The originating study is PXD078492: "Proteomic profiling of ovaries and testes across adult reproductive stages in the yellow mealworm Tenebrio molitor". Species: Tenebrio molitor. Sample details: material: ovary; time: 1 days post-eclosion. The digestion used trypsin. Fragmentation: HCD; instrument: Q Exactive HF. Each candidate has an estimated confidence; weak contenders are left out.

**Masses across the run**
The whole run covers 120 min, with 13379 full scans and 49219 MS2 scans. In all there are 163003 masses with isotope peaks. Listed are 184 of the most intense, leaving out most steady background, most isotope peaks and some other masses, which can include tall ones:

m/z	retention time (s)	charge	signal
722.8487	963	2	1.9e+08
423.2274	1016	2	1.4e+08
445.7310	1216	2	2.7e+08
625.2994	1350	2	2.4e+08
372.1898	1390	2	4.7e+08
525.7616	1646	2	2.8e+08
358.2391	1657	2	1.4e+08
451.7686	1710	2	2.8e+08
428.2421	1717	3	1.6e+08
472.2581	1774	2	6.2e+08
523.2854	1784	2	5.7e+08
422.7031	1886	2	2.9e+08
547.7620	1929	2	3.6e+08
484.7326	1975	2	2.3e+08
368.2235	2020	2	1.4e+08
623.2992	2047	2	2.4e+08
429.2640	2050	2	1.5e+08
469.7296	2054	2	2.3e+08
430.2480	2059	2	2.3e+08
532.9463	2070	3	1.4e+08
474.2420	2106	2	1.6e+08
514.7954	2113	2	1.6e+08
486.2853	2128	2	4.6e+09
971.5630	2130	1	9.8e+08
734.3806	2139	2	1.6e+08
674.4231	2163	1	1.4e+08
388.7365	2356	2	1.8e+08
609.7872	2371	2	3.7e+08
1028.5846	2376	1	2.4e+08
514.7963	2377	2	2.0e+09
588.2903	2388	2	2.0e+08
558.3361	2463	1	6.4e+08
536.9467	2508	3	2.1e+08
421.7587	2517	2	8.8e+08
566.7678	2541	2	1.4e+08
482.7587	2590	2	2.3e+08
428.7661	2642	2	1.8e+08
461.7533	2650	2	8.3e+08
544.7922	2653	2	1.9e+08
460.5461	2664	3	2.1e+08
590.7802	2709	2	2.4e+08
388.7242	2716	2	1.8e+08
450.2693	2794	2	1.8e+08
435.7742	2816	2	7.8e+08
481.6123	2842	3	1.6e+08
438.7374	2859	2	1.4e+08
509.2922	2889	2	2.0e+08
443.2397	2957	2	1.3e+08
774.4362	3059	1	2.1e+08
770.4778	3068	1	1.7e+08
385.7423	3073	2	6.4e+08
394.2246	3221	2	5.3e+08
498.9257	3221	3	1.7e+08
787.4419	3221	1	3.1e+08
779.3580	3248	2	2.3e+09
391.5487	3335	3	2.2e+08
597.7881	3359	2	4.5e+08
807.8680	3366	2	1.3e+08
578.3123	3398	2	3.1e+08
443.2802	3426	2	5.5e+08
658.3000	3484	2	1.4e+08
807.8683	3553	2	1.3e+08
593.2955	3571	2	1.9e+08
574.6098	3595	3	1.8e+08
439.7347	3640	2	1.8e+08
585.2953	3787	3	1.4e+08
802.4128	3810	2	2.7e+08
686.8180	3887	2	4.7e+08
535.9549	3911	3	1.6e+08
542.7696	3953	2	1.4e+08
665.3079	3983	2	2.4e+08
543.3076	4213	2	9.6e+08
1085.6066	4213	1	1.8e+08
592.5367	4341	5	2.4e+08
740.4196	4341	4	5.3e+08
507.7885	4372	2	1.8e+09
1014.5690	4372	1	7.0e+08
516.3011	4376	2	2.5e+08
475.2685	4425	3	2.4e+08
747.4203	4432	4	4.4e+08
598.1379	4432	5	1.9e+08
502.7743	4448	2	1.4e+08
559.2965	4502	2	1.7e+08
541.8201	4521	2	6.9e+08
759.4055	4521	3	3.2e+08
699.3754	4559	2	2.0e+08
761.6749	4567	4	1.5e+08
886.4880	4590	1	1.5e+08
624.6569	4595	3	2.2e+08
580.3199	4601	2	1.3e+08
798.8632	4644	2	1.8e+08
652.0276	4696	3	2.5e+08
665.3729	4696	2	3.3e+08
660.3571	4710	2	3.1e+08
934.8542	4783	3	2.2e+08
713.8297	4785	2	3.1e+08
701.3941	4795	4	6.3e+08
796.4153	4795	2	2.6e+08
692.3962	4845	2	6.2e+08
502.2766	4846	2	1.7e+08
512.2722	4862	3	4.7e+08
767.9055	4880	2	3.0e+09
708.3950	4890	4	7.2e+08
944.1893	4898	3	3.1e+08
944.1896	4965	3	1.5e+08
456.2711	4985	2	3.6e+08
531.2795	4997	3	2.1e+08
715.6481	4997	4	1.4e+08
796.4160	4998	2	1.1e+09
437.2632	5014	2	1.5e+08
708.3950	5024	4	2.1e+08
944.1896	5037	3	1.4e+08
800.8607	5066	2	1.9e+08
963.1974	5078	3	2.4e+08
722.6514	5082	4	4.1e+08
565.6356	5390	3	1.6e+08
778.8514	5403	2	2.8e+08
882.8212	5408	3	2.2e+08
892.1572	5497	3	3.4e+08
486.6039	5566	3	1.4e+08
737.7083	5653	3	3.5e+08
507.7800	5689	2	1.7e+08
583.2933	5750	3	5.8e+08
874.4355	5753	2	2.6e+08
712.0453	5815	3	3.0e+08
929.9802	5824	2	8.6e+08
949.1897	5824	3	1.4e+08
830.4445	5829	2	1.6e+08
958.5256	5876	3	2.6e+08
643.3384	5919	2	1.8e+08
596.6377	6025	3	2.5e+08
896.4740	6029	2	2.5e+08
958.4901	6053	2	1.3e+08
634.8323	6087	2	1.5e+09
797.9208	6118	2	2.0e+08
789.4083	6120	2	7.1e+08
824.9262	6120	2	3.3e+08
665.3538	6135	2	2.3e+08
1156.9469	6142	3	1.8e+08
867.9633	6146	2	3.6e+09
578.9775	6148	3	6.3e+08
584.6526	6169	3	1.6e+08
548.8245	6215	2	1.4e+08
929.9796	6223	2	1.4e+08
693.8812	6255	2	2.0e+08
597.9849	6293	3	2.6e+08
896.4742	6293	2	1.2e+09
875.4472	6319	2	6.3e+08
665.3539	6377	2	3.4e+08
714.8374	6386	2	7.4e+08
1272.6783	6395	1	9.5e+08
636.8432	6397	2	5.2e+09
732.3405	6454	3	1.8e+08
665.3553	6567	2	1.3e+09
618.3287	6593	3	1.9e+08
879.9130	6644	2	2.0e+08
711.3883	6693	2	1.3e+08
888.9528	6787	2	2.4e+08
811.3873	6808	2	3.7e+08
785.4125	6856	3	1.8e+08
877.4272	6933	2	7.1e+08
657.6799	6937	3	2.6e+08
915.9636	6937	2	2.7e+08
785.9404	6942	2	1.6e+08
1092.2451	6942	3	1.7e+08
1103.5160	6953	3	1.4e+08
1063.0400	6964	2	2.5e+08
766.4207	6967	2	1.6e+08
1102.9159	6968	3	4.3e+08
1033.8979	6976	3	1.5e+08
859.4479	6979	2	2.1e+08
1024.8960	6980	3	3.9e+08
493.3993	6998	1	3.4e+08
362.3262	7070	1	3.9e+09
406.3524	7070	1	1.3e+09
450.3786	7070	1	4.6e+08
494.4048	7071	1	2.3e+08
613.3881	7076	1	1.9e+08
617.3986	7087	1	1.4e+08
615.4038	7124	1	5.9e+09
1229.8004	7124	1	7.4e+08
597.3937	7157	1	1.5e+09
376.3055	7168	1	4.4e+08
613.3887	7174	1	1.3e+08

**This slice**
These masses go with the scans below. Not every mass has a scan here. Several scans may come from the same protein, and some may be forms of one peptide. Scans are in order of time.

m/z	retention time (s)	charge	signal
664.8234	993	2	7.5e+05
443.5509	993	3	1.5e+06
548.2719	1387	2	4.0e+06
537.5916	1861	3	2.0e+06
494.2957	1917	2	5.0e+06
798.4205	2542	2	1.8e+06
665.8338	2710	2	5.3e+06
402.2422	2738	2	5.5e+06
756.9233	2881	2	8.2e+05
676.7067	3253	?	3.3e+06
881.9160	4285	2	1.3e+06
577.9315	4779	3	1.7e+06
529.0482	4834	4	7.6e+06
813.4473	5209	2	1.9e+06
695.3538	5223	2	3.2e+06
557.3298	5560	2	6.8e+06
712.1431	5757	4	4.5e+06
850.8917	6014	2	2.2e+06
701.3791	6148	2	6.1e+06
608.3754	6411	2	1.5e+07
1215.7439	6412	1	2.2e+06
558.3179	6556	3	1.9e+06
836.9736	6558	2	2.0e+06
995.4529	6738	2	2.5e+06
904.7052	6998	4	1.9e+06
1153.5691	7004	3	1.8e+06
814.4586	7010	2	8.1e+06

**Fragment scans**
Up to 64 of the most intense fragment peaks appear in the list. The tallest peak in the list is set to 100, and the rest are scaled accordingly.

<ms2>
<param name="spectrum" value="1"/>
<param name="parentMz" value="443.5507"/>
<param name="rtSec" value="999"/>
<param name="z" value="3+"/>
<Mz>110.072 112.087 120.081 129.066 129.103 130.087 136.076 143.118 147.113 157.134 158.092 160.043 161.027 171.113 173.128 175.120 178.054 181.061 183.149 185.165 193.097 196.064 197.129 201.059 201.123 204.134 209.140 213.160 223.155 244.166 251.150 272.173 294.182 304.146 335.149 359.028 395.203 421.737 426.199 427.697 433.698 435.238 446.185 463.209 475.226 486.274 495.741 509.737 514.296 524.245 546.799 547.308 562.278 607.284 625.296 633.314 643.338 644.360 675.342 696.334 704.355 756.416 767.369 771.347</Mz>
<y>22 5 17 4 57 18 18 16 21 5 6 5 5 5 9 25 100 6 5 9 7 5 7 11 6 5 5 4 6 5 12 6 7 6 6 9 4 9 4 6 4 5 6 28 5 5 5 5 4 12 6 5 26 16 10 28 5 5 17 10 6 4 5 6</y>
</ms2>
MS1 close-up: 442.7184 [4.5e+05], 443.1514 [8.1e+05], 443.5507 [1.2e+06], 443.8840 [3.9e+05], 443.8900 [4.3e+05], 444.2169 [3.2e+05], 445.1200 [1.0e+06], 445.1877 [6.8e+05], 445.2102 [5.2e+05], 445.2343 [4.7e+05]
Annotated peaks:
y1	175.120
y2	335.149
y3	463.209
y4	562.278
y5	633.314
y6	704.355
b2	251.150
b4	395.203
b5	524.245
b6	625.296
b7	696.334
b8	767.369
y1-17	158.092
y3-17	446.185
b6-18	607.284
b6-18(2+)	304.146
a2	223.155
immonium H	110.072
immonium R-17	112.087
Top candidate: HLSGETAAVQC[+57.0215]R (confidence 0.99)
From: ATP citrate synthase (GEV33_010845, A0A8J6H4Z7)

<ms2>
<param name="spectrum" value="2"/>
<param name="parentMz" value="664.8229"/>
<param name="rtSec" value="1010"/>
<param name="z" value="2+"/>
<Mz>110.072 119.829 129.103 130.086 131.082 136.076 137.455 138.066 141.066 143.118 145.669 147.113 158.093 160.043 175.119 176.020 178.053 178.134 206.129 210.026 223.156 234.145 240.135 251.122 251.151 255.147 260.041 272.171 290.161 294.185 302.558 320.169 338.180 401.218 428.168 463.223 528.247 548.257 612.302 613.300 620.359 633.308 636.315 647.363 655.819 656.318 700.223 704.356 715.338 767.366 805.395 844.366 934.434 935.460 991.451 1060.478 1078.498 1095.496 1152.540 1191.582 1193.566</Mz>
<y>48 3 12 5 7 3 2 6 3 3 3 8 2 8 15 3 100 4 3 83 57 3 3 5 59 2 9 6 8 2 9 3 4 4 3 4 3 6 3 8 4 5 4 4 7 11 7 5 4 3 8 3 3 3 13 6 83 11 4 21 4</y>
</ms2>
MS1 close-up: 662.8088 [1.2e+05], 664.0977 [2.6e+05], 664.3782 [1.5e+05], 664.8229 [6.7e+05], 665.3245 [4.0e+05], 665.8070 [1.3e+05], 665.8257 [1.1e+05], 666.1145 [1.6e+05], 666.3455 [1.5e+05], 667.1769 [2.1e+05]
The same neutral mass as scan 1, at another charge and at about the same time. Shared peaks include that scan's b2, b8, y1, y5 and y6.
Annotated peaks:
y1	175.119
y5	633.308
y6	704.356
y7	805.395
y8	934.434
y9	991.451
y10	1078.498
y11	1191.582
b2	251.151
b3	338.180
b8	767.366
y1-17	158.093
y10-18	1060.478
b3-18	320.169
a2	223.156
parent-18(2+)	655.819
parent-17(2+)	656.318
immonium H	110.072
Top candidate: HLSGETAAVQC[+57.0215]R (confidence 0.99)
From: ATP citrate synthase (GEV33_010845, A0A8J6H4Z7)

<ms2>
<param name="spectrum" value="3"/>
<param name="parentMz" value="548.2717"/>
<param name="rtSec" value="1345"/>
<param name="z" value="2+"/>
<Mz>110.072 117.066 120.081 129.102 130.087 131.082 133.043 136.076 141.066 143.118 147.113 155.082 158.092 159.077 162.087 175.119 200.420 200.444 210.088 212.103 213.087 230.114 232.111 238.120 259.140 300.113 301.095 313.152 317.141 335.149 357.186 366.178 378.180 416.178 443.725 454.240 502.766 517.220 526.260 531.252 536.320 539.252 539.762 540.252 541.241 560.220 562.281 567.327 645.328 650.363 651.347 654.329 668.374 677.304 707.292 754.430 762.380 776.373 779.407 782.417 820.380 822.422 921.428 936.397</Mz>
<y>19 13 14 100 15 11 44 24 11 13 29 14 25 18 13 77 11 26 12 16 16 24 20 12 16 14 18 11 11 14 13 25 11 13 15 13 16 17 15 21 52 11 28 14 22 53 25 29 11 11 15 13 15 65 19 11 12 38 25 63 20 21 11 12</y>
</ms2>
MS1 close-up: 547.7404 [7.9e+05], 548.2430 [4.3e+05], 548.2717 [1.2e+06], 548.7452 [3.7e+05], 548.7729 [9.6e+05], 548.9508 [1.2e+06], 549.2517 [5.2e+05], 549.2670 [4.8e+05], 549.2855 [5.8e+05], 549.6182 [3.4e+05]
Annotated peaks:
y1	175.119
y4	536.320
y5	651.347
y6	779.407
b2	317.141
b4	560.220
b5	707.292
b6	820.380
b7	921.428
y1-17	158.092
y2-17	259.140
y6-17	762.380
b2-17	300.113
a1	133.043
parent-17(2+)	539.762
immonium F	120.081
Top candidate: C[+57.0215]RQDFLTR (confidence 0.99)
From: Large ribosomal subunit protein eL21 (GEV33_004635, A0A8J6HQF5)

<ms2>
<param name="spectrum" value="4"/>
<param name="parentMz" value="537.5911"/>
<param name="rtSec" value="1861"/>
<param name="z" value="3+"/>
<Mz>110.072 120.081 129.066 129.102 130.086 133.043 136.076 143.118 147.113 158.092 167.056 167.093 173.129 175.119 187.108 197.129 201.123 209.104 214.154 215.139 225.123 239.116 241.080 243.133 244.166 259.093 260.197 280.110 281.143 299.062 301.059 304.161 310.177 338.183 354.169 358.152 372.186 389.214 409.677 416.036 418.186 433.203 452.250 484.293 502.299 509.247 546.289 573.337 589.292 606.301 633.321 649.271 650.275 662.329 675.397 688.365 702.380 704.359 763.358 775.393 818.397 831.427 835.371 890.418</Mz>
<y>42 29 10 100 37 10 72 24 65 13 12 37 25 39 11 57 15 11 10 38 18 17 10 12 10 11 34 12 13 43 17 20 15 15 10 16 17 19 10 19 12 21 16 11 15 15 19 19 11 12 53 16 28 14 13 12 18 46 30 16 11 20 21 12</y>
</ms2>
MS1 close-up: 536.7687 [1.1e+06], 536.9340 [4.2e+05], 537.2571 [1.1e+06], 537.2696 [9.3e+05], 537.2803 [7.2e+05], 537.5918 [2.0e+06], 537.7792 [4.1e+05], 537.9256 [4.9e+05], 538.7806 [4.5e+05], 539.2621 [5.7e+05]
Annotated peaks:
y1	175.119
y2	304.161
y3	433.203
y4	546.289
y5	633.321
y6	704.359
y7	775.393
y8	890.418
b2	239.116
b3	338.183
b5	509.247
b6	606.301
b8	835.371
b8(2+)	418.186
y1-17	158.092
b8-17(2+)	409.677
immonium H	110.072
Top candidate: THVNGPNDAASLEER picked at isotope +1 (confidence 0.99)
From: Glutaredoxin 3 (GEV33_008306, A0A8J6HH19)

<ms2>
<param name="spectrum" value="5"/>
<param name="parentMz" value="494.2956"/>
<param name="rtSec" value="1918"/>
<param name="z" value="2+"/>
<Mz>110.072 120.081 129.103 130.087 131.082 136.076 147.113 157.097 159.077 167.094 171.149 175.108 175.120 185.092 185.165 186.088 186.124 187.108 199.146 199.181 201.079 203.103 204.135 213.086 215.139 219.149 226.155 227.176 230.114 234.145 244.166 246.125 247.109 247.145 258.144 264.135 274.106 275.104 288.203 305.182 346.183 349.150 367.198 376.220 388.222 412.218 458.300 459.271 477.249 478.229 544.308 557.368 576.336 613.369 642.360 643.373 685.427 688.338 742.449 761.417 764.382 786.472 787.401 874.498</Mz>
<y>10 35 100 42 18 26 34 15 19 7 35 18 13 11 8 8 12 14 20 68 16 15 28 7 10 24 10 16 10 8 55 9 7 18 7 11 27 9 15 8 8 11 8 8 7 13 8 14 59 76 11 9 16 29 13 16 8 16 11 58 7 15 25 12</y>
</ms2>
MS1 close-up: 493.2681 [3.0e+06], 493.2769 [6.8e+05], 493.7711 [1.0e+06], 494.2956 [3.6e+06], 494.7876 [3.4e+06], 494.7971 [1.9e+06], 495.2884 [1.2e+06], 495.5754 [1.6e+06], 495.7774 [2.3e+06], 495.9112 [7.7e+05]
Annotated peaks:
y1	147.113
y2	234.145
y3	305.182
y4	376.220
y6	576.336
y8	761.417
y9	874.498
b2	227.176
y1-18	129.103
y1-17	130.087
a2	199.181
internal-AAS	230.114
Top candidate: LLGQVTAASK (confidence 0.99)
From: ATP citrate synthase (GEV33_010845, A0A8J6H4Z7)

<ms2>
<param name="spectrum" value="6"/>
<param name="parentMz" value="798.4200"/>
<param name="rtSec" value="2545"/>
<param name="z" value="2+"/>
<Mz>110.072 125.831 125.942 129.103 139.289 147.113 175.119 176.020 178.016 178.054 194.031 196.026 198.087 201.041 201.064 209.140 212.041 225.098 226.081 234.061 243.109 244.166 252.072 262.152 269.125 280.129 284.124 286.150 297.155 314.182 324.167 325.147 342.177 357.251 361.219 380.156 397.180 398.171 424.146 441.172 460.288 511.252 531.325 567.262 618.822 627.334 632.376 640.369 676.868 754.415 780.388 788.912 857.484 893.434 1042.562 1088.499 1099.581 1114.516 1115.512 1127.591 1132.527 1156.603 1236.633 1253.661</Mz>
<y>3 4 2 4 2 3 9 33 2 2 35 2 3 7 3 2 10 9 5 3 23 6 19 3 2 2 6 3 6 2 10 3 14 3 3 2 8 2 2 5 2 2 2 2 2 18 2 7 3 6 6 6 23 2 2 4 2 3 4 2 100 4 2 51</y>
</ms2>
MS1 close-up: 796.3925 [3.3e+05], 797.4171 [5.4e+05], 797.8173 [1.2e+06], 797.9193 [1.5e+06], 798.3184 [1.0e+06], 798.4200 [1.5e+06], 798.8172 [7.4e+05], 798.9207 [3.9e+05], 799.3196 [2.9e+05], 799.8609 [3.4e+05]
Annotated peaks:
y1	175.119
y2	262.152
y3	361.219
y4	460.288
y5	531.325
y6	632.376
y8	857.484
y10	1042.562
y11	1099.581
y12	1156.603
y13	1253.661
y13(2+)	627.334
y14(2+)	676.868
b2	243.109
b3	342.177
y13-17	1236.633
y13-17(2+)	618.822
b2-18	225.098
b2-17	226.081
b3-18	324.167
b3-17	325.147
a3	314.182
parent-18(2+)	788.912
internal-PGGG	269.125
internal-PGGGQ	397.180
Top candidate: QNVPGGGQPQTAVVSR picked at isotope +1 (confidence 0.99)
From: Uncharacterized protein (GEV33_009788, A0A8J6HF56)

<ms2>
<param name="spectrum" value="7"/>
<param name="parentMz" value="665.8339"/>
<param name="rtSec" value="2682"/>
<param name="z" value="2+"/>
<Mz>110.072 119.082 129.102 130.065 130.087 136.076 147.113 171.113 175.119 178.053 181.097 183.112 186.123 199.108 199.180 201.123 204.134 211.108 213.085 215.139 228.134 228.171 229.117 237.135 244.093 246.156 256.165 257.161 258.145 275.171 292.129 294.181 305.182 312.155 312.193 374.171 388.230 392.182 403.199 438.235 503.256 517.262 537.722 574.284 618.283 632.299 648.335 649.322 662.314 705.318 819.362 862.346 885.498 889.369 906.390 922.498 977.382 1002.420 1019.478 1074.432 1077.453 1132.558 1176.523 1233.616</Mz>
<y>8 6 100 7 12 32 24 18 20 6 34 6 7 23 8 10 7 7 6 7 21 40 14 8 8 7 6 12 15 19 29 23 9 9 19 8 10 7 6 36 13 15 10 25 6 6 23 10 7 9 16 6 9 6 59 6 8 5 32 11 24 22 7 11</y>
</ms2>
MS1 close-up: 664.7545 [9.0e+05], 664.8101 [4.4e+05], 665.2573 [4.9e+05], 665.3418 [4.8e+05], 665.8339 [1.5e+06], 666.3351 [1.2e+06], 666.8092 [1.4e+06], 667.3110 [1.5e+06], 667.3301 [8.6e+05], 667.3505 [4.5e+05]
Annotated peaks:
y1	175.119
y3	388.230
y4	503.256
y5	618.283
y6	705.318
y7	819.362
y8	906.390
y9	1019.478
y10	1132.558
y11	1233.616
b2	199.108
b3	312.193
y8-17	889.369
b2-18	181.097
b3-18	294.181
a2	171.113
Top candidate: PTLLSNSDDVNR (confidence 0.99)
From: Glutaredoxin 3 (GEV33_008306, A0A8J6HH19)

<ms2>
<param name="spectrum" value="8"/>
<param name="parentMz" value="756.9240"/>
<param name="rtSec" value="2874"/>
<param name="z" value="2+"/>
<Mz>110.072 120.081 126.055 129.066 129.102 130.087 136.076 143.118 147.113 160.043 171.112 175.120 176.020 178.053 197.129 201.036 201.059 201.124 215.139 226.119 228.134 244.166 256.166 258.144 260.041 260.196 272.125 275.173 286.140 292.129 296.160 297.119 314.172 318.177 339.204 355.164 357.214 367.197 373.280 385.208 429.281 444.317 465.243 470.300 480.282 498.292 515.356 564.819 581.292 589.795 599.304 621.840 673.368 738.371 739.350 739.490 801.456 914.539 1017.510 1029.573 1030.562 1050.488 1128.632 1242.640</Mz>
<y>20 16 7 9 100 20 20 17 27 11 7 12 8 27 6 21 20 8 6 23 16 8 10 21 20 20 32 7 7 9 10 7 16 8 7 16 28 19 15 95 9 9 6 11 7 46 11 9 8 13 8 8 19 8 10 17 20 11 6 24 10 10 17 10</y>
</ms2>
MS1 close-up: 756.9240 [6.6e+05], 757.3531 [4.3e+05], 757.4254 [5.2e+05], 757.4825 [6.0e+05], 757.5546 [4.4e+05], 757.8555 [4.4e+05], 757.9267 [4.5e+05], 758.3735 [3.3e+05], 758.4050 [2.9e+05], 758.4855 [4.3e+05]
Annotated peaks:
y1	147.113
y2	275.173
y7	673.368
y8	801.456
y9	914.539
y10	1029.573
y11	1128.632
y11(2+)	564.819
b3	272.125
b4	385.208
b6	599.304
y1-17	130.087
y2-17	258.144
y3-17	357.214
b4-18	367.197
b6-18	581.292
a2	129.102
internal-GA	129.066
internal-AV-28	143.118
internal-AV	171.112
internal-VQ	228.134
internal-GDI	286.140
Top candidate: VGDIVDIKGNGAVQK (confidence 0.99)
From: Large ribosomal subunit protein eL21 (GEV33_004635, A0A8J6HQF5)

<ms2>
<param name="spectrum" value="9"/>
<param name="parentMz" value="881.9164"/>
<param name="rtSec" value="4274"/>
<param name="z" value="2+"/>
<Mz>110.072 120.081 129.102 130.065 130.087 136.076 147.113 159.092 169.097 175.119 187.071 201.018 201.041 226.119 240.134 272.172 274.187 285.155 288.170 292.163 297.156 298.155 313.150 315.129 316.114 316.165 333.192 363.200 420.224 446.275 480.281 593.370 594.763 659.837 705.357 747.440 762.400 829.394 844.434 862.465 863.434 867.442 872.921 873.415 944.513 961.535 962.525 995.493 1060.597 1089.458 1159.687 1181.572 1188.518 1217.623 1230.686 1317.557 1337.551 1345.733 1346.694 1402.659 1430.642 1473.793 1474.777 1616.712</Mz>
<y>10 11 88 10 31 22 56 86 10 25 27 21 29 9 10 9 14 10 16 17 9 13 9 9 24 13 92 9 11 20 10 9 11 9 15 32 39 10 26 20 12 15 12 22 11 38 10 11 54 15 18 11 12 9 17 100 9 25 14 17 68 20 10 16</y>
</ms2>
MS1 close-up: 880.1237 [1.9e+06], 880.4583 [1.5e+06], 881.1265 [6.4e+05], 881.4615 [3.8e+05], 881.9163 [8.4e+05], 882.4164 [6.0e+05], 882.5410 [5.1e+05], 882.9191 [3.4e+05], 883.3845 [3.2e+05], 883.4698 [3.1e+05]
Annotated peaks:
y1	147.113
y2	333.192
y3	446.275
y7	944.513
y10	1217.623
y11(2+)	659.837
b2	187.071
b3	316.114
b10	1089.458
b11	1188.518
b11(2+)	594.763
b12	1317.557
b13	1430.642
b14	1616.712
y1-18	129.102
y1-17	130.087
y2-17	316.165
parent-18(2+)	872.921
parent-17(2+)	873.415
immonium W	159.092
Top candidate: [+42.0106]-SGEETSADRNVEIWK (confidence 0.99)
From: Eukaryotic peptide chain release factor subunit 1 (GEV33_012443, A0A8J6LF34)

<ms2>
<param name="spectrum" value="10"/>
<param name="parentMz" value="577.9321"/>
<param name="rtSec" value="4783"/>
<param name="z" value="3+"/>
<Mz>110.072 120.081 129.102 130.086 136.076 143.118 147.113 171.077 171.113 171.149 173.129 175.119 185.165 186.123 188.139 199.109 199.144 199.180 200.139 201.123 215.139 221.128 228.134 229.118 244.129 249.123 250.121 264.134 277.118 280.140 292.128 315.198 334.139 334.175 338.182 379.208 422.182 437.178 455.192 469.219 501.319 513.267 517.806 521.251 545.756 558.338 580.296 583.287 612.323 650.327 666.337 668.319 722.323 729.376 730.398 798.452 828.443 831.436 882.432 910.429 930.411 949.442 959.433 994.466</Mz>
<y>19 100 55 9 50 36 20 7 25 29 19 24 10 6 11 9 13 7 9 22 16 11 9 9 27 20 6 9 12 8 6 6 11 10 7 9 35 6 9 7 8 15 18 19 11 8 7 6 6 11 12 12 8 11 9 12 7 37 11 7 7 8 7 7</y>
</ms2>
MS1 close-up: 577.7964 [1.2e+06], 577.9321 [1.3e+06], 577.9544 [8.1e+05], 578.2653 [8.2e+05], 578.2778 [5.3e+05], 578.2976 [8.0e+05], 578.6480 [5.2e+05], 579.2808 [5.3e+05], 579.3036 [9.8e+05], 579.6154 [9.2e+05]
Annotated peaks:
y1	175.119
y3	422.182
y4	521.251
y5	668.319
y7	930.411
b2	228.134
b8	949.442
b3-18	338.182
a2	200.139
immonium F	120.081
Top candidate: [+57.0215]-AVQSMLDFDFVC[+57.0215]SR (confidence 0.40); else AVQSMLD[+57.0215]FDFVC[+57.0215]SR (confidence 0.15); else AVQSM[+57.0215]LDFDFVC[+57.0215]SR (confidence 0.10)
From: ATP citrate synthase (GEV33_010845, A0A8J6H4Z7), if the peptide is right

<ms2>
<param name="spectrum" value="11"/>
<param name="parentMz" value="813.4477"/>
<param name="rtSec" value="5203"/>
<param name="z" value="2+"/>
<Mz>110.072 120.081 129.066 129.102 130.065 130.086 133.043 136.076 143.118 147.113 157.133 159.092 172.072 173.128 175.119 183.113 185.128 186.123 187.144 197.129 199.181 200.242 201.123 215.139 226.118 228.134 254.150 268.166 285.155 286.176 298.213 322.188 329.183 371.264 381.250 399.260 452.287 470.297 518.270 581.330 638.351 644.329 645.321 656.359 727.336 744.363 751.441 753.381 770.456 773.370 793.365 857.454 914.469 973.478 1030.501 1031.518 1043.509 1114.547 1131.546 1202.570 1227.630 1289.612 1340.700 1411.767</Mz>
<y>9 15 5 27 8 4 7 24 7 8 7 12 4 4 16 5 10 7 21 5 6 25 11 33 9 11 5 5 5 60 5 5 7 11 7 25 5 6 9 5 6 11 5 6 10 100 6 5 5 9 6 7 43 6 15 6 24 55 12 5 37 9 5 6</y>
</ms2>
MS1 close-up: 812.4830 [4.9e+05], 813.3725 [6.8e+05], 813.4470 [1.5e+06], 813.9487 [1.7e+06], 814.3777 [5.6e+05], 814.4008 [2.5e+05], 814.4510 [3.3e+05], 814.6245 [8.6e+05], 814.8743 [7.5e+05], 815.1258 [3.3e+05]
Annotated peaks:
y1	175.119
y4	518.270
y6	744.363
y7	857.454
y8	914.469
y9	1043.509
y10	1114.547
y11	1227.630
b2	215.139
b3	286.176
b4	399.260
y6-17	727.336
b2-18	197.129
b3-18	268.166
b4-18	381.250
b8-18	751.441
a2	187.144
a4	371.264
internal-IA-28	157.133
internal-IA	185.128
internal-IAI	298.213
Top candidate: TIAIIAEGIPENQTR (confidence 0.99)
From: ATP citrate synthase (GEV33_010845, A0A8J6H4Z7)

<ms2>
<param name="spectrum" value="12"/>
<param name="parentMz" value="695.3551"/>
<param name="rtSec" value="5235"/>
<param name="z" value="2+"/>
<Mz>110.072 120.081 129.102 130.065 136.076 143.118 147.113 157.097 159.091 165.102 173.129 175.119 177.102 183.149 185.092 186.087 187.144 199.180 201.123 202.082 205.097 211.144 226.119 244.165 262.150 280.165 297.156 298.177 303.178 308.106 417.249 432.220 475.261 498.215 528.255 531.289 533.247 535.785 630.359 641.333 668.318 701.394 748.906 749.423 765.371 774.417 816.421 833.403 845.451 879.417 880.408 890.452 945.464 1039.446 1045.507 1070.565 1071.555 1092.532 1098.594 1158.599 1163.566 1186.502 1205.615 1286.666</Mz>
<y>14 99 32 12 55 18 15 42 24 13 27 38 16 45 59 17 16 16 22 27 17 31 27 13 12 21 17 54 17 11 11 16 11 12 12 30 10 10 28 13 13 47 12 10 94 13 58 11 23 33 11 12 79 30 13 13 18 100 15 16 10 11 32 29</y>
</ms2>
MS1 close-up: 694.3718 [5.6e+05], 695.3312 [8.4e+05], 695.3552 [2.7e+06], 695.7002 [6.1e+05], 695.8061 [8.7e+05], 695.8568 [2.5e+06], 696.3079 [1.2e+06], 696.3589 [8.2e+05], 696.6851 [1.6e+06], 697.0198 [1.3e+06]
Annotated peaks:
y1	175.119
y3	303.178
y4	432.220
y5	531.289
y6	630.359
y7	701.394
y8	816.421
y9	945.464
y10	1092.532
y11	1205.615
b2	185.092
b3	298.177
b3-18	280.165
a2	157.097
internal-PL-28	183.149
internal-PL	211.144
immonium F	120.081
Top candidate: SPLFEDAVVEAGR (confidence 0.99)
From: Uncharacterized protein (GEV33_009788, A0A8J6HF56)
Further peaks fit a co-eluting peptide: SNANSLPISTGSSLILHESR (3+, m/z 695.03): b2 202.082, y2 262.150, y4 528.255, y5 641.333, y10 1098.594, y12 1286.666

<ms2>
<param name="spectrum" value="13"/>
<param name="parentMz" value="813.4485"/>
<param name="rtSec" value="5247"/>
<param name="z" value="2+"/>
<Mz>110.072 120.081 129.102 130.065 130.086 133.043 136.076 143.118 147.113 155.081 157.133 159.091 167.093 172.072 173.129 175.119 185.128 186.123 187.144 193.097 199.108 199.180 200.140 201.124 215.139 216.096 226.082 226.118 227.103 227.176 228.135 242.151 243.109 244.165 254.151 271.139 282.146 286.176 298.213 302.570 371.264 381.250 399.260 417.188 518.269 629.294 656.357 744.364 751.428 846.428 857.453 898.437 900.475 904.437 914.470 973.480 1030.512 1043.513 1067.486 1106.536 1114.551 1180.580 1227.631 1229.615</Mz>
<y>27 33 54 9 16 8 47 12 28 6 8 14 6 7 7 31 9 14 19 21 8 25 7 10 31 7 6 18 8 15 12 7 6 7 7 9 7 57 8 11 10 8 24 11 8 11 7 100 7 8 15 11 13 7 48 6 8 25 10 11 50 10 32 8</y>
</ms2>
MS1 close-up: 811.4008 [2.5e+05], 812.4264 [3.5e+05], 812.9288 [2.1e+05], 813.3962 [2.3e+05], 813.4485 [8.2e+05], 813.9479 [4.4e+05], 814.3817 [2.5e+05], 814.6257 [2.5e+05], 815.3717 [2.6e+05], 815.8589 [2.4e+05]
Same precursor as scan 11. The peaks in common include scan 11's y1, y4, y6, y7, y8, y9, y10 and y11.
Annotated peaks:
y1	175.119
y4	518.269
y6	744.364
y7	857.453
y8	914.470
y9	1043.513
y10	1114.551
y11	1227.631
b2	215.139
b3	286.176
b4	399.260
b4-18	381.250
a2	187.144
a4	371.264
internal-IA-28	157.133
internal-IA	185.128
internal-PE-28	199.108
internal-II-28	199.180
internal-PE	227.103
internal-II	227.176
internal-NQ	243.109
internal-IAI	298.213
Top candidate: TIAIIAEGIPENQTR (confidence 0.99)
From: ATP citrate synthase (GEV33_010845, A0A8J6H4Z7)

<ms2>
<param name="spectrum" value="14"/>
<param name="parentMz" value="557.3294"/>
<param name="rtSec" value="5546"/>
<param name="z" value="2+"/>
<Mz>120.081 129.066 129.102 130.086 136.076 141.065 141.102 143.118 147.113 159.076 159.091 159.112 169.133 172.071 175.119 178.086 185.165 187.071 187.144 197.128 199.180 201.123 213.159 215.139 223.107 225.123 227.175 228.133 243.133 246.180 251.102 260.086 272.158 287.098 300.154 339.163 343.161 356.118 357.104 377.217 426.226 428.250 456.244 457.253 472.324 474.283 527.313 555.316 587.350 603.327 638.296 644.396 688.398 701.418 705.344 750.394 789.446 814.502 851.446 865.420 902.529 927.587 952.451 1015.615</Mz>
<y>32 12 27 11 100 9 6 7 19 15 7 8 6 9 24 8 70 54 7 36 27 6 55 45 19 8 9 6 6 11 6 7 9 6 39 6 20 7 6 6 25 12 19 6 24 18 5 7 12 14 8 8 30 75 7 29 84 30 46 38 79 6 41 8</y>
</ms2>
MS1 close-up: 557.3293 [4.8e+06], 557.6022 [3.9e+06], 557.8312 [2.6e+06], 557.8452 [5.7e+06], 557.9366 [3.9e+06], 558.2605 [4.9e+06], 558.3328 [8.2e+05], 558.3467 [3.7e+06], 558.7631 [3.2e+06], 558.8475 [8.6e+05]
Annotated peaks:
y1	147.113
y2	246.180
y6	644.396
y7	701.418
y8	814.502
y9	927.587
b2	187.071
b3	300.154
y1-18	129.102
y1-17	130.086
a2	159.076
a3	272.158
internal-IGG	228.133
internal-GGLD	343.161
Top candidate: GELIGGLDIVK (confidence 0.99)
From: Glutaredoxin 3 (GEV33_008306, A0A8J6HH19)
Further peaks fit a co-eluting peptide: VLITTDLLAR (2+, m/z 557.85): y1 175.119, b2 213.159, y4 472.324, y5 587.350, y6 688.398, y7 789.446, y8 902.529, y9 1015.615

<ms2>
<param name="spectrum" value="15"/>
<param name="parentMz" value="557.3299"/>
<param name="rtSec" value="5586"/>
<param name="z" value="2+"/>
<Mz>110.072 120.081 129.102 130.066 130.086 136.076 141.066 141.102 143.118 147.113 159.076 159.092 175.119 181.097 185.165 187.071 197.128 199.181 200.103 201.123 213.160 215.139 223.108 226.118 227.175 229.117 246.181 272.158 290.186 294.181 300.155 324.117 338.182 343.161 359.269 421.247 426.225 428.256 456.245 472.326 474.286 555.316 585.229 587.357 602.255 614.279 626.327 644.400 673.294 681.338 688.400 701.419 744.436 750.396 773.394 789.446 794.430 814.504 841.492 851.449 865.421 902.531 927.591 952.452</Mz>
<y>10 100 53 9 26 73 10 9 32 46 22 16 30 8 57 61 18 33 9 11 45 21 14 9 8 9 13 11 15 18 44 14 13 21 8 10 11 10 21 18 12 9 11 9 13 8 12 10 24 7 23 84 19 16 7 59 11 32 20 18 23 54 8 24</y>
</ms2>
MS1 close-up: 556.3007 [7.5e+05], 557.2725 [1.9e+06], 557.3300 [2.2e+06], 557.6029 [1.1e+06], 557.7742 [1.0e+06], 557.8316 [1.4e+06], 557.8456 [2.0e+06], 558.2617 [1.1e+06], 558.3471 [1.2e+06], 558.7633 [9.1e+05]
The same precursor as scan 14. Shared peaks include that scan's b2, b3, y1, y2, y6, y7, y8 and y9.
Annotated peaks:
y1	147.113
y2	246.181
y3	359.269
y6	644.400
y7	701.419
y8	814.504
y9	927.591
b2	187.071
b3	300.155
y1-18	129.102
y1-17	130.086
a2	159.076
a3	272.158
internal-GGLD	343.161
Top candidate: GELIGGLDIVK (confidence 0.99)
From: Glutaredoxin 3 (GEV33_008306, A0A8J6HH19)
Further peaks fit a co-eluting peptide: VLITTDLLAR (2+, m/z 557.85): y1 175.119, b2 213.160, y4 472.326, y6 688.400, y7 789.446, y8 902.531

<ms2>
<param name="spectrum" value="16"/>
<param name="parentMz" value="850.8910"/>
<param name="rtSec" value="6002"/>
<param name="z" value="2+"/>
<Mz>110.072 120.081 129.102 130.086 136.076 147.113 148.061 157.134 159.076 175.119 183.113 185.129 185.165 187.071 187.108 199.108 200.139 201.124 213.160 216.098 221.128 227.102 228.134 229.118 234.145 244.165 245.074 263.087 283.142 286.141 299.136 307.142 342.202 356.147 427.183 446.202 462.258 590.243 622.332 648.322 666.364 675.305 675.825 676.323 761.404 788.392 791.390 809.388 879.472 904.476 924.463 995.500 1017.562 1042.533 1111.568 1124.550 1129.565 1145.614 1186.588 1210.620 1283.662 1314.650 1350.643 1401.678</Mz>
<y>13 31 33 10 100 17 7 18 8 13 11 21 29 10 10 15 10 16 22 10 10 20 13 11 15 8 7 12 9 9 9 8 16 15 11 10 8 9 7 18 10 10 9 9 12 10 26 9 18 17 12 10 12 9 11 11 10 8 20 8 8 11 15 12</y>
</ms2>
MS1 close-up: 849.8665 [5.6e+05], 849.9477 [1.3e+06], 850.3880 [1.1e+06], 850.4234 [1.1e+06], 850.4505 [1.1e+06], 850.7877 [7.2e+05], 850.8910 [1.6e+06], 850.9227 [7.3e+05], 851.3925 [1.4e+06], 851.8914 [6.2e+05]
Annotated peaks:
y1	147.113
y2	234.145
y4	462.258
y6	648.322
y7	761.404
y8	924.463
y9	995.500
y10	1124.550
y12	1350.643
y12(2+)	675.825
b2	187.071
y1-18	129.102
y1-17	130.086
a2	159.076
internal-PEE	356.147
internal-PEEA	427.183
internal-PEEAY	590.243
immonium Y	136.076
y12(2+) M+1	676.323
Top candidate: DAYPEEAYIADLDSK picked at isotope +1 (confidence 0.99)
From: ATP citrate synthase (GEV33_010845, A0A8J6H4Z7)

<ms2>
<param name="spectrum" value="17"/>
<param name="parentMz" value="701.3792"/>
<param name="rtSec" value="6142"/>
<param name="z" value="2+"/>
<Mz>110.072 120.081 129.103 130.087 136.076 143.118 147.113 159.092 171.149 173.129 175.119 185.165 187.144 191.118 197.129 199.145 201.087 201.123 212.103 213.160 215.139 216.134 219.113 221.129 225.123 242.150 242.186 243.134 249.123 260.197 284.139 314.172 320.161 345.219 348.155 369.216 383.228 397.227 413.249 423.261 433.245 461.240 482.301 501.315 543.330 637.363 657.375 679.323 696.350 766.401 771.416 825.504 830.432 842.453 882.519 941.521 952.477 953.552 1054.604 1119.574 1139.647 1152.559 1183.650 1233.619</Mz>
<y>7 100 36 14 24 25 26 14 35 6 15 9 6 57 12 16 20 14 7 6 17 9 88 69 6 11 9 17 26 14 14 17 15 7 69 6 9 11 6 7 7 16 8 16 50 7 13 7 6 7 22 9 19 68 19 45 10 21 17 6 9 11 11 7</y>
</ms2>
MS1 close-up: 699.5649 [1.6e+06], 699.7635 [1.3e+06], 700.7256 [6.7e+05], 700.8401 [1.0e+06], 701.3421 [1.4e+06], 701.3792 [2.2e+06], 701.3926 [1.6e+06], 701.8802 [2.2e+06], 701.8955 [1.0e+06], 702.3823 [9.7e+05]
Annotated peaks:
y1	147.113
y2	260.197
y4	543.330
y5	657.375
y6	771.416
y7	842.453
y8	941.521
y9	1054.604
y10	1183.650
b2	219.113
b3	348.155
b4	461.240
y1-18	129.103
y1-17	130.087
y2-18	242.186
a2	191.118
a3	320.161
a4	433.245
internal-LV-28	185.165
internal-AE	201.087
internal-NP	212.103
internal-LV	213.160
internal-EL-28	215.139
internal-EL-18	225.123
internal-EL	243.134
internal-PW	284.139
internal-AEL	314.172
immonium F	120.081
immonium W	159.092
Top candidate: FAELVANNPWLK (confidence 0.99)
From: ATP citrate synthase (GEV33_010845, A0A8J6H4Z7)

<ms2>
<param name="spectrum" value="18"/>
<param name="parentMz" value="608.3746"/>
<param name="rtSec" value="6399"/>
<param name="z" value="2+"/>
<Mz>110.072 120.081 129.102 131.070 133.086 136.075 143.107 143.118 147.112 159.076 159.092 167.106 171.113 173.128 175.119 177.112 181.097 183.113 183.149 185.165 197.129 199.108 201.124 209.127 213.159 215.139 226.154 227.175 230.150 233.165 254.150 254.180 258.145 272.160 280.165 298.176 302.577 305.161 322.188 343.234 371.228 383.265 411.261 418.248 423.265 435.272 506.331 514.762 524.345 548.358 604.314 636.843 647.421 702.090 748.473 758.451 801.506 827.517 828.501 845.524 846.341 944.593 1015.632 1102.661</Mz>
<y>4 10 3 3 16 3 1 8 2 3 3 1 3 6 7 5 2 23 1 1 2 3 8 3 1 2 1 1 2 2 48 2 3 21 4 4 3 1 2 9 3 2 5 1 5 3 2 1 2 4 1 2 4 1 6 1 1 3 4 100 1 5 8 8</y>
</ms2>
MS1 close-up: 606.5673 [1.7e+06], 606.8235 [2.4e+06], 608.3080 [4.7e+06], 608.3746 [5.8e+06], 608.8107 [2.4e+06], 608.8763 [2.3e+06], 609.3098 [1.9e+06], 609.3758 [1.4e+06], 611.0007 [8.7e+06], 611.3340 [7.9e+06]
Annotated peaks:
y1	175.119
y2	322.188
y3	435.272
y4	548.358
y5	647.421
y6	748.473
y7	845.524
y7(2+)	423.265
y8	944.593
y9	1015.632
y10	1102.661
b2	201.124
b3	272.160
b4	371.228
y2-17	305.161
y3-17	418.248
y7-18	827.517
y7-17	828.501
b2-18	183.113
b3-18	254.150
a2	173.128
a4	343.234
internal-AV-28	143.118
internal-SA	159.076
internal-AV	171.113
internal-PT-18	181.097
internal-VL-28	185.165
internal-VP	197.129
internal-PT	199.108
internal-VL	213.159
internal-LL	227.175
internal-SAV	258.145
internal-VPT-18	280.165
internal-VPT	298.176
internal-PTVL	411.261
internal-PTVLL	524.345
immonium F	120.081
Top candidate: ISAVPTVLLFR (confidence 0.99)
From: Glutaredoxin 3 (GEV33_008306, A0A8J6HH19)

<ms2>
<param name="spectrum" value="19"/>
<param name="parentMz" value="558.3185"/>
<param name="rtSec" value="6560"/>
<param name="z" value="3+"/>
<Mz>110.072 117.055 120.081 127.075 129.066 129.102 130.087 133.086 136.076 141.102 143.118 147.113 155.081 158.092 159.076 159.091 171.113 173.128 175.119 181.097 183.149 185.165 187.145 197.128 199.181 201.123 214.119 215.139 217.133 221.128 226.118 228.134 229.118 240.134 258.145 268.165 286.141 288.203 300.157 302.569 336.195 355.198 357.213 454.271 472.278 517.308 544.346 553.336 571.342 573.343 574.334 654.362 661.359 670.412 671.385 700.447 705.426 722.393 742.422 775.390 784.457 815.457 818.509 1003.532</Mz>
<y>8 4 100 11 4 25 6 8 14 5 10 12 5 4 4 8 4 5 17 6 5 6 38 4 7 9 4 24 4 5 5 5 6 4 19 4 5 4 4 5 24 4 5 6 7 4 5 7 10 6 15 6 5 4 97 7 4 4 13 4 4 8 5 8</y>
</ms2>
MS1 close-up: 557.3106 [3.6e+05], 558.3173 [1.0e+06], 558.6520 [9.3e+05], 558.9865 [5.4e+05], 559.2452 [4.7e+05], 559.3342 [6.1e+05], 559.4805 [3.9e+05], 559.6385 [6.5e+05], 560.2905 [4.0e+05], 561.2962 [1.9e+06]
Annotated peaks:
y1	175.119
y4	517.308
y5	574.334
y6	671.385
y6(2+)	336.195
y7	742.422
y9	1003.532
b2	215.139
b5	472.278
b6	571.342
b7	670.412
b8	784.457
y1-17	158.092
y6-17	654.362
b2-18	197.128
b5-18	454.271
b6-18	553.336
a2	187.145
internal-AV-28	143.118
internal-PG	155.081
internal-SA	159.076
internal-AV	171.113
internal-VN	214.119
internal-APG	226.118
internal-VSA-18	240.134
internal-VSA	258.145
internal-PGL	268.165
internal-VSAV	357.213
immonium F	120.081
Top candidate: TLVSAVVNFAPGLTQR (confidence 0.99)
From: Uncharacterized protein (GEV33_009788, A0A8J6HF56)

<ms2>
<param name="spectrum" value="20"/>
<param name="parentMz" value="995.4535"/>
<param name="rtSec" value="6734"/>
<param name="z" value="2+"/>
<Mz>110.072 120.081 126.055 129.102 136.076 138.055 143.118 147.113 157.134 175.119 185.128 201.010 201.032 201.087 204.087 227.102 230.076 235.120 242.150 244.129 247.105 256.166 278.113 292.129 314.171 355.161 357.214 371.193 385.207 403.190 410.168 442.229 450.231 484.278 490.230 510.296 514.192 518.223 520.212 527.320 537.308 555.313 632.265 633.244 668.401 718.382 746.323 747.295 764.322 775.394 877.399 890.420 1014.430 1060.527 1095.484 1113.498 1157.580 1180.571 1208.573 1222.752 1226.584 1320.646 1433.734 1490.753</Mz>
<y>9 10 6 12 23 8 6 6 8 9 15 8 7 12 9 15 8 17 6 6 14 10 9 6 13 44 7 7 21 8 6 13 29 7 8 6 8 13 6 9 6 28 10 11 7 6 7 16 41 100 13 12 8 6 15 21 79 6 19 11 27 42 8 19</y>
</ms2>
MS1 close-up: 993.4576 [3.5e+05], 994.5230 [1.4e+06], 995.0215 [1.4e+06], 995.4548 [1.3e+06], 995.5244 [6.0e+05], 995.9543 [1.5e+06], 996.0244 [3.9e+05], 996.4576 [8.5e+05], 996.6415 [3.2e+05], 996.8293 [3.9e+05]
Annotated peaks:
y2	247.105
y3	410.168
y7	877.399
b2	235.120
b6	764.322
b8	1014.430
b9	1113.498
b10	1226.584
y2-17	230.076
y4-18	520.212
y6-17	747.295
b3-18	403.190
b4-18	518.223
b5-18	633.244
b6-18	746.323
b9-18	1095.484
b10-18	1208.573
internal-PEQ	355.161
internal-PWDD	514.192
internal-PEQYN	632.265
immonium H	110.072
immonium Y	136.076
Top candidate: HPWDDISYVLPEQYNN (confidence 0.90)
From: ATP citrate synthase (GEV33_010845, A0A8J6H4Z7)
Further peaks fit a co-eluting peptide: AIAELGIYPAVDPLDSTSR (2+, m/z 994.52): y1 175.119, b2 185.128, b3 256.166, b4 385.207, y4 450.231, b6 555.313, b7 668.401, y7 775.394, y8 890.420, y10 1060.527, y11 1157.580, y12 1320.646, y13 1433.734, y14 1490.753

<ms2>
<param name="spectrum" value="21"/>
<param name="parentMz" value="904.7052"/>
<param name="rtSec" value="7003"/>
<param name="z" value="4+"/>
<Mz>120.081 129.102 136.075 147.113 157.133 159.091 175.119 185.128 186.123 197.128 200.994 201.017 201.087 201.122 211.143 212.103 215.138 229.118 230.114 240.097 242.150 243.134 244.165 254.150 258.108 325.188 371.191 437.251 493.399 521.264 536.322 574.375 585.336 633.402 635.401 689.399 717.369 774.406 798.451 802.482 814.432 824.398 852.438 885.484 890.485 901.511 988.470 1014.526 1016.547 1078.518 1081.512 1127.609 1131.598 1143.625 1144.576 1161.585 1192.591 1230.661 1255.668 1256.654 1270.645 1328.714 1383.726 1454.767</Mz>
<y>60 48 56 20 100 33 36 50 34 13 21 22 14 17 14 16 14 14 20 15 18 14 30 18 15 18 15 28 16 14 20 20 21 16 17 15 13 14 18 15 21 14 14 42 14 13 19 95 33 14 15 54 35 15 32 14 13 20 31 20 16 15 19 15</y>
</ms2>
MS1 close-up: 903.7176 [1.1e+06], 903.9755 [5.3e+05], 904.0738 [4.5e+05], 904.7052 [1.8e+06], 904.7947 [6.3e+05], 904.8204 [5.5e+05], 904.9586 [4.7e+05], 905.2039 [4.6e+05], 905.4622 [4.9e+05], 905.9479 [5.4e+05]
Annotated peaks:
y1	175.119
y5	574.375
y6	689.399
y7	802.482
y10	1131.598
y11	1230.661
y14(2+)	824.398
y17(2+)	988.470
y18(2+)	1081.512
b2	185.128
b9	814.432
b22(2+)	1192.591
b3-18	254.150
b4-18	325.188
a2	157.133
a3	244.165
internal-SAA-18	212.103
internal-SAA	230.114
internal-AAV	242.150
immonium F	120.081
immonium W	159.091
Top candidate: AISAAELSALHFAAVWAEQC[+57.0215]EQVDDVLDALSKR picked at isotope +2 (confidence 0.90)
From: Glutaredoxin 3 (GEV33_008306, A0A8J6HH19)

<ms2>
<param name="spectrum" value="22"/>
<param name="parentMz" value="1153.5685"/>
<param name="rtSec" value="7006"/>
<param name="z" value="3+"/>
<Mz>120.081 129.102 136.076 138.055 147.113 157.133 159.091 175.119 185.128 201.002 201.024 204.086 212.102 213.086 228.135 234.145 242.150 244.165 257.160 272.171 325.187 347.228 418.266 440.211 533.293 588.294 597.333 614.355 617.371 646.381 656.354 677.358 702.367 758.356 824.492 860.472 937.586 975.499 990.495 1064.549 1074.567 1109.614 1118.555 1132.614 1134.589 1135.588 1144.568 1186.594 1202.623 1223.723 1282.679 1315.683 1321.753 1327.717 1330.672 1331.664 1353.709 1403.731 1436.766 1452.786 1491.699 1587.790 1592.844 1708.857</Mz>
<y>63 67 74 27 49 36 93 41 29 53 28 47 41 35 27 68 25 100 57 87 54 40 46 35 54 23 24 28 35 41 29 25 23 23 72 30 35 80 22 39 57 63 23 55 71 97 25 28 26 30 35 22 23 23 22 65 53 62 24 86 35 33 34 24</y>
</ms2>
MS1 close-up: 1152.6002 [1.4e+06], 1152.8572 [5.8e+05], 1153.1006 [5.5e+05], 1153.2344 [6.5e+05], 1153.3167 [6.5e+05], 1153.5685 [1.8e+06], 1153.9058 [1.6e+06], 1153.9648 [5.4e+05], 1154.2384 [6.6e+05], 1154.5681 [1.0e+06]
Annotated peaks:
y1	147.113
y2	234.145
y3	347.228
y4	418.266
y5	533.293
y6	646.381
y8	860.472
y9	975.499
y10	1074.567
y11	1202.623
y12	1331.664
y13	1491.699
b2	185.128
b13	1282.679
b14	1353.709
b14(2+)	677.358
b15	1452.786
y1-18	129.102
b4-18	325.187
a2	157.133
a3	244.165
internal-QV	228.135
internal-AAV	242.150
immonium F	120.081
immonium W	159.091
Top candidate: AISAAELSALHFAAVWAEQC[+57.0215]EQVDDVLDALSK picked at isotope +1 (confidence 0.95)
From: Glutaredoxin 3 (GEV33_008306, A0A8J6HH19)

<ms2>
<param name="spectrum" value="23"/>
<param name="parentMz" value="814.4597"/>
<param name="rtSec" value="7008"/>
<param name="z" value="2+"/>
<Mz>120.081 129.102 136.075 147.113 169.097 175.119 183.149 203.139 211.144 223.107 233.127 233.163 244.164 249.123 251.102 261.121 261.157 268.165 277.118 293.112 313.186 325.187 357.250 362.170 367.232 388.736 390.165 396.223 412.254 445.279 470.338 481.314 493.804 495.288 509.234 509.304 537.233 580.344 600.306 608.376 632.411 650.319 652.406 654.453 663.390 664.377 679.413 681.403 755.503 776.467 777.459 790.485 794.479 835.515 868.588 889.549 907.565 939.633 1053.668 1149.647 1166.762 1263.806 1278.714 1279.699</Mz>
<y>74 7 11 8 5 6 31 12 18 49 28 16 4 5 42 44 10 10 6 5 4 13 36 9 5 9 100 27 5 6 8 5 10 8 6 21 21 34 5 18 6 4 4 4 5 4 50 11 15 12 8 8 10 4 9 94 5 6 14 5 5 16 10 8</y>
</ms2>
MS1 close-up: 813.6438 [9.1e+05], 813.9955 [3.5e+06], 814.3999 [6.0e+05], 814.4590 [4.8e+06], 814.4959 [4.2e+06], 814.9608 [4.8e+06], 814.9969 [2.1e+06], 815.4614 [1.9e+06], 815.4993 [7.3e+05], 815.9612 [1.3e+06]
Annotated peaks:
y2	203.139
b3	268.165
b4	367.232
b5	495.288
b6	608.376
b7	679.413
b8	776.467
b9	889.549
b12	1278.714
internal-QLA	313.186
internal-PYE	390.165
internal-PAVQ	396.223
internal-AVQL	412.254
internal-PAVQL	509.304
internal-PYEF	537.233
internal-PAVQLA	580.344
internal-PIPYE	600.306
internal-PYEFI	650.319
immonium F	120.081
immonium Y	136.075
Top candidate: VPAVQLAPIPYEFIA (confidence 0.99)
From: Large ribosomal subunit protein eL21 (GEV33_004635, A0A8J6HQF5)
Further peaks fit a co-eluting peptide: SYLPLNAITALLPLK (2+, m/z 814.00): y1 147.113, b2 251.102, y3 357.250, y6 654.453, y7 755.503, y8 868.588, y10 1053.668, y12 1263.806

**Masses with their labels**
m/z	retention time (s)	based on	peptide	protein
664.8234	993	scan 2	HLSGETAAVQC[+57.0215]R	ATP citrate synthase (A0A8J6H4Z7)
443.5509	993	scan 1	HLSGETAAVQC[+57.0215]R	ATP citrate synthase (A0A8J6H4Z7)
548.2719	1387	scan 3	C[+57.0215]RQDFLTR	Large ribosomal subunit protein eL21 (A0A8J6HQF5)
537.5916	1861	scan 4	THVNGPNDAASLEER picked at isotope +1	Glutaredoxin 3 (A0A8J6HH19)
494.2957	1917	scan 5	LLGQVTAASK	ATP citrate synthase (A0A8J6H4Z7)
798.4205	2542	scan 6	QNVPGGGQPQTAVVSR picked at isotope +1	Uncharacterized protein (A0A8J6HF56)
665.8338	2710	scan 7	PTLLSNSDDVNR	Glutaredoxin 3 (A0A8J6HH19)
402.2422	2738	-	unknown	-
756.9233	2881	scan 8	VGDIVDIKGNGAVQK	Large ribosomal subunit protein eL21 (A0A8J6HQF5)
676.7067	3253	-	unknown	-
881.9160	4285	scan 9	[+42.0106]-SGEETSADRNVEIWK	Eukaryotic peptide chain release factor subunit 1 (A0A8J6LF34)
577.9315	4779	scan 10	[+57.0215]-AVQSMLDFDFVC[+57.0215]SR (only a guess)	ATP citrate synthase (A0A8J6H4Z7), if the peptide is right
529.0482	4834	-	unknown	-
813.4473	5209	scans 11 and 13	TIAIIAEGIPENQTR	ATP citrate synthase (A0A8J6H4Z7)
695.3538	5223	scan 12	SPLFEDAVVEAGR	Uncharacterized protein (A0A8J6HF56)
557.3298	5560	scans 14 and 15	GELIGGLDIVK	Glutaredoxin 3 (A0A8J6HH19)
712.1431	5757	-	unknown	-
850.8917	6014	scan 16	DAYPEEAYIADLDSK picked at isotope +1	ATP citrate synthase (A0A8J6H4Z7)
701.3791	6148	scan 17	FAELVANNPWLK	ATP citrate synthase (A0A8J6H4Z7)
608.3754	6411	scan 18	ISAVPTVLLFR	Glutaredoxin 3 (A0A8J6HH19)
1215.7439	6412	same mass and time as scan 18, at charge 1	ISAVPTVLLFR	Glutaredoxin 3 (A0A8J6HH19)
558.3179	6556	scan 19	TLVSAVVNFAPGLTQR	Uncharacterized protein (A0A8J6HF56)
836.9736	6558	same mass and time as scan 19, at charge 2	TLVSAVVNFAPGLTQR	Uncharacterized protein (A0A8J6HF56)
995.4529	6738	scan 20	HPWDDISYVLPEQYNN	ATP citrate synthase (A0A8J6H4Z7)
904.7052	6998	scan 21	AISAAELSALHFAAVWAEQC[+57.0215]EQVDDVLDALSKR picked at isotope +2	Glutaredoxin 3 (A0A8J6HH19)
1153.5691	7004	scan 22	AISAAELSALHFAAVWAEQC[+57.0215]EQVDDVLDALSK picked at isotope +1	Glutaredoxin 3 (A0A8J6HH19)
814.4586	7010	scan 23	VPAVQLAPIPYEFIA	Large ribosomal subunit protein eL21 (A0A8J6HQF5)

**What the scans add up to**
- Scans 1, 2, 5, 11, 13, 16, 17 and 20: 6 peptides of ATP citrate synthase (GEV33_010845, A0A8J6H4Z7). These scans cover residues 184-195, 205-216, 334-343, 411-425, 748-762 and 1241-1256 of its 1256 residues. Scan 10 may belong here too.
- Scans 3, 8 and 23: 3 peptides of Large ribosomal subunit protein eL21 (GEV33_004635, A0A8J6HQF5). These scans cover residues 36-50, 101-108 and 145-159 of its 159 residues.
- Scans 4, 7, 14, 15, 18, 21 and 22: 6 peptides of Glutaredoxin 3 (GEV33_008306, A0A8J6HH19). These scans cover residues 2-46, 71-81, 103-117 and 188-198 of its 212 residues.
- Scans 6, 12 and 19: 3 peptides of Uncharacterized protein (GEV33_009788, A0A8J6HF56). These scans cover residues 46-58, 69-84 and 300-315 of its 460 residues.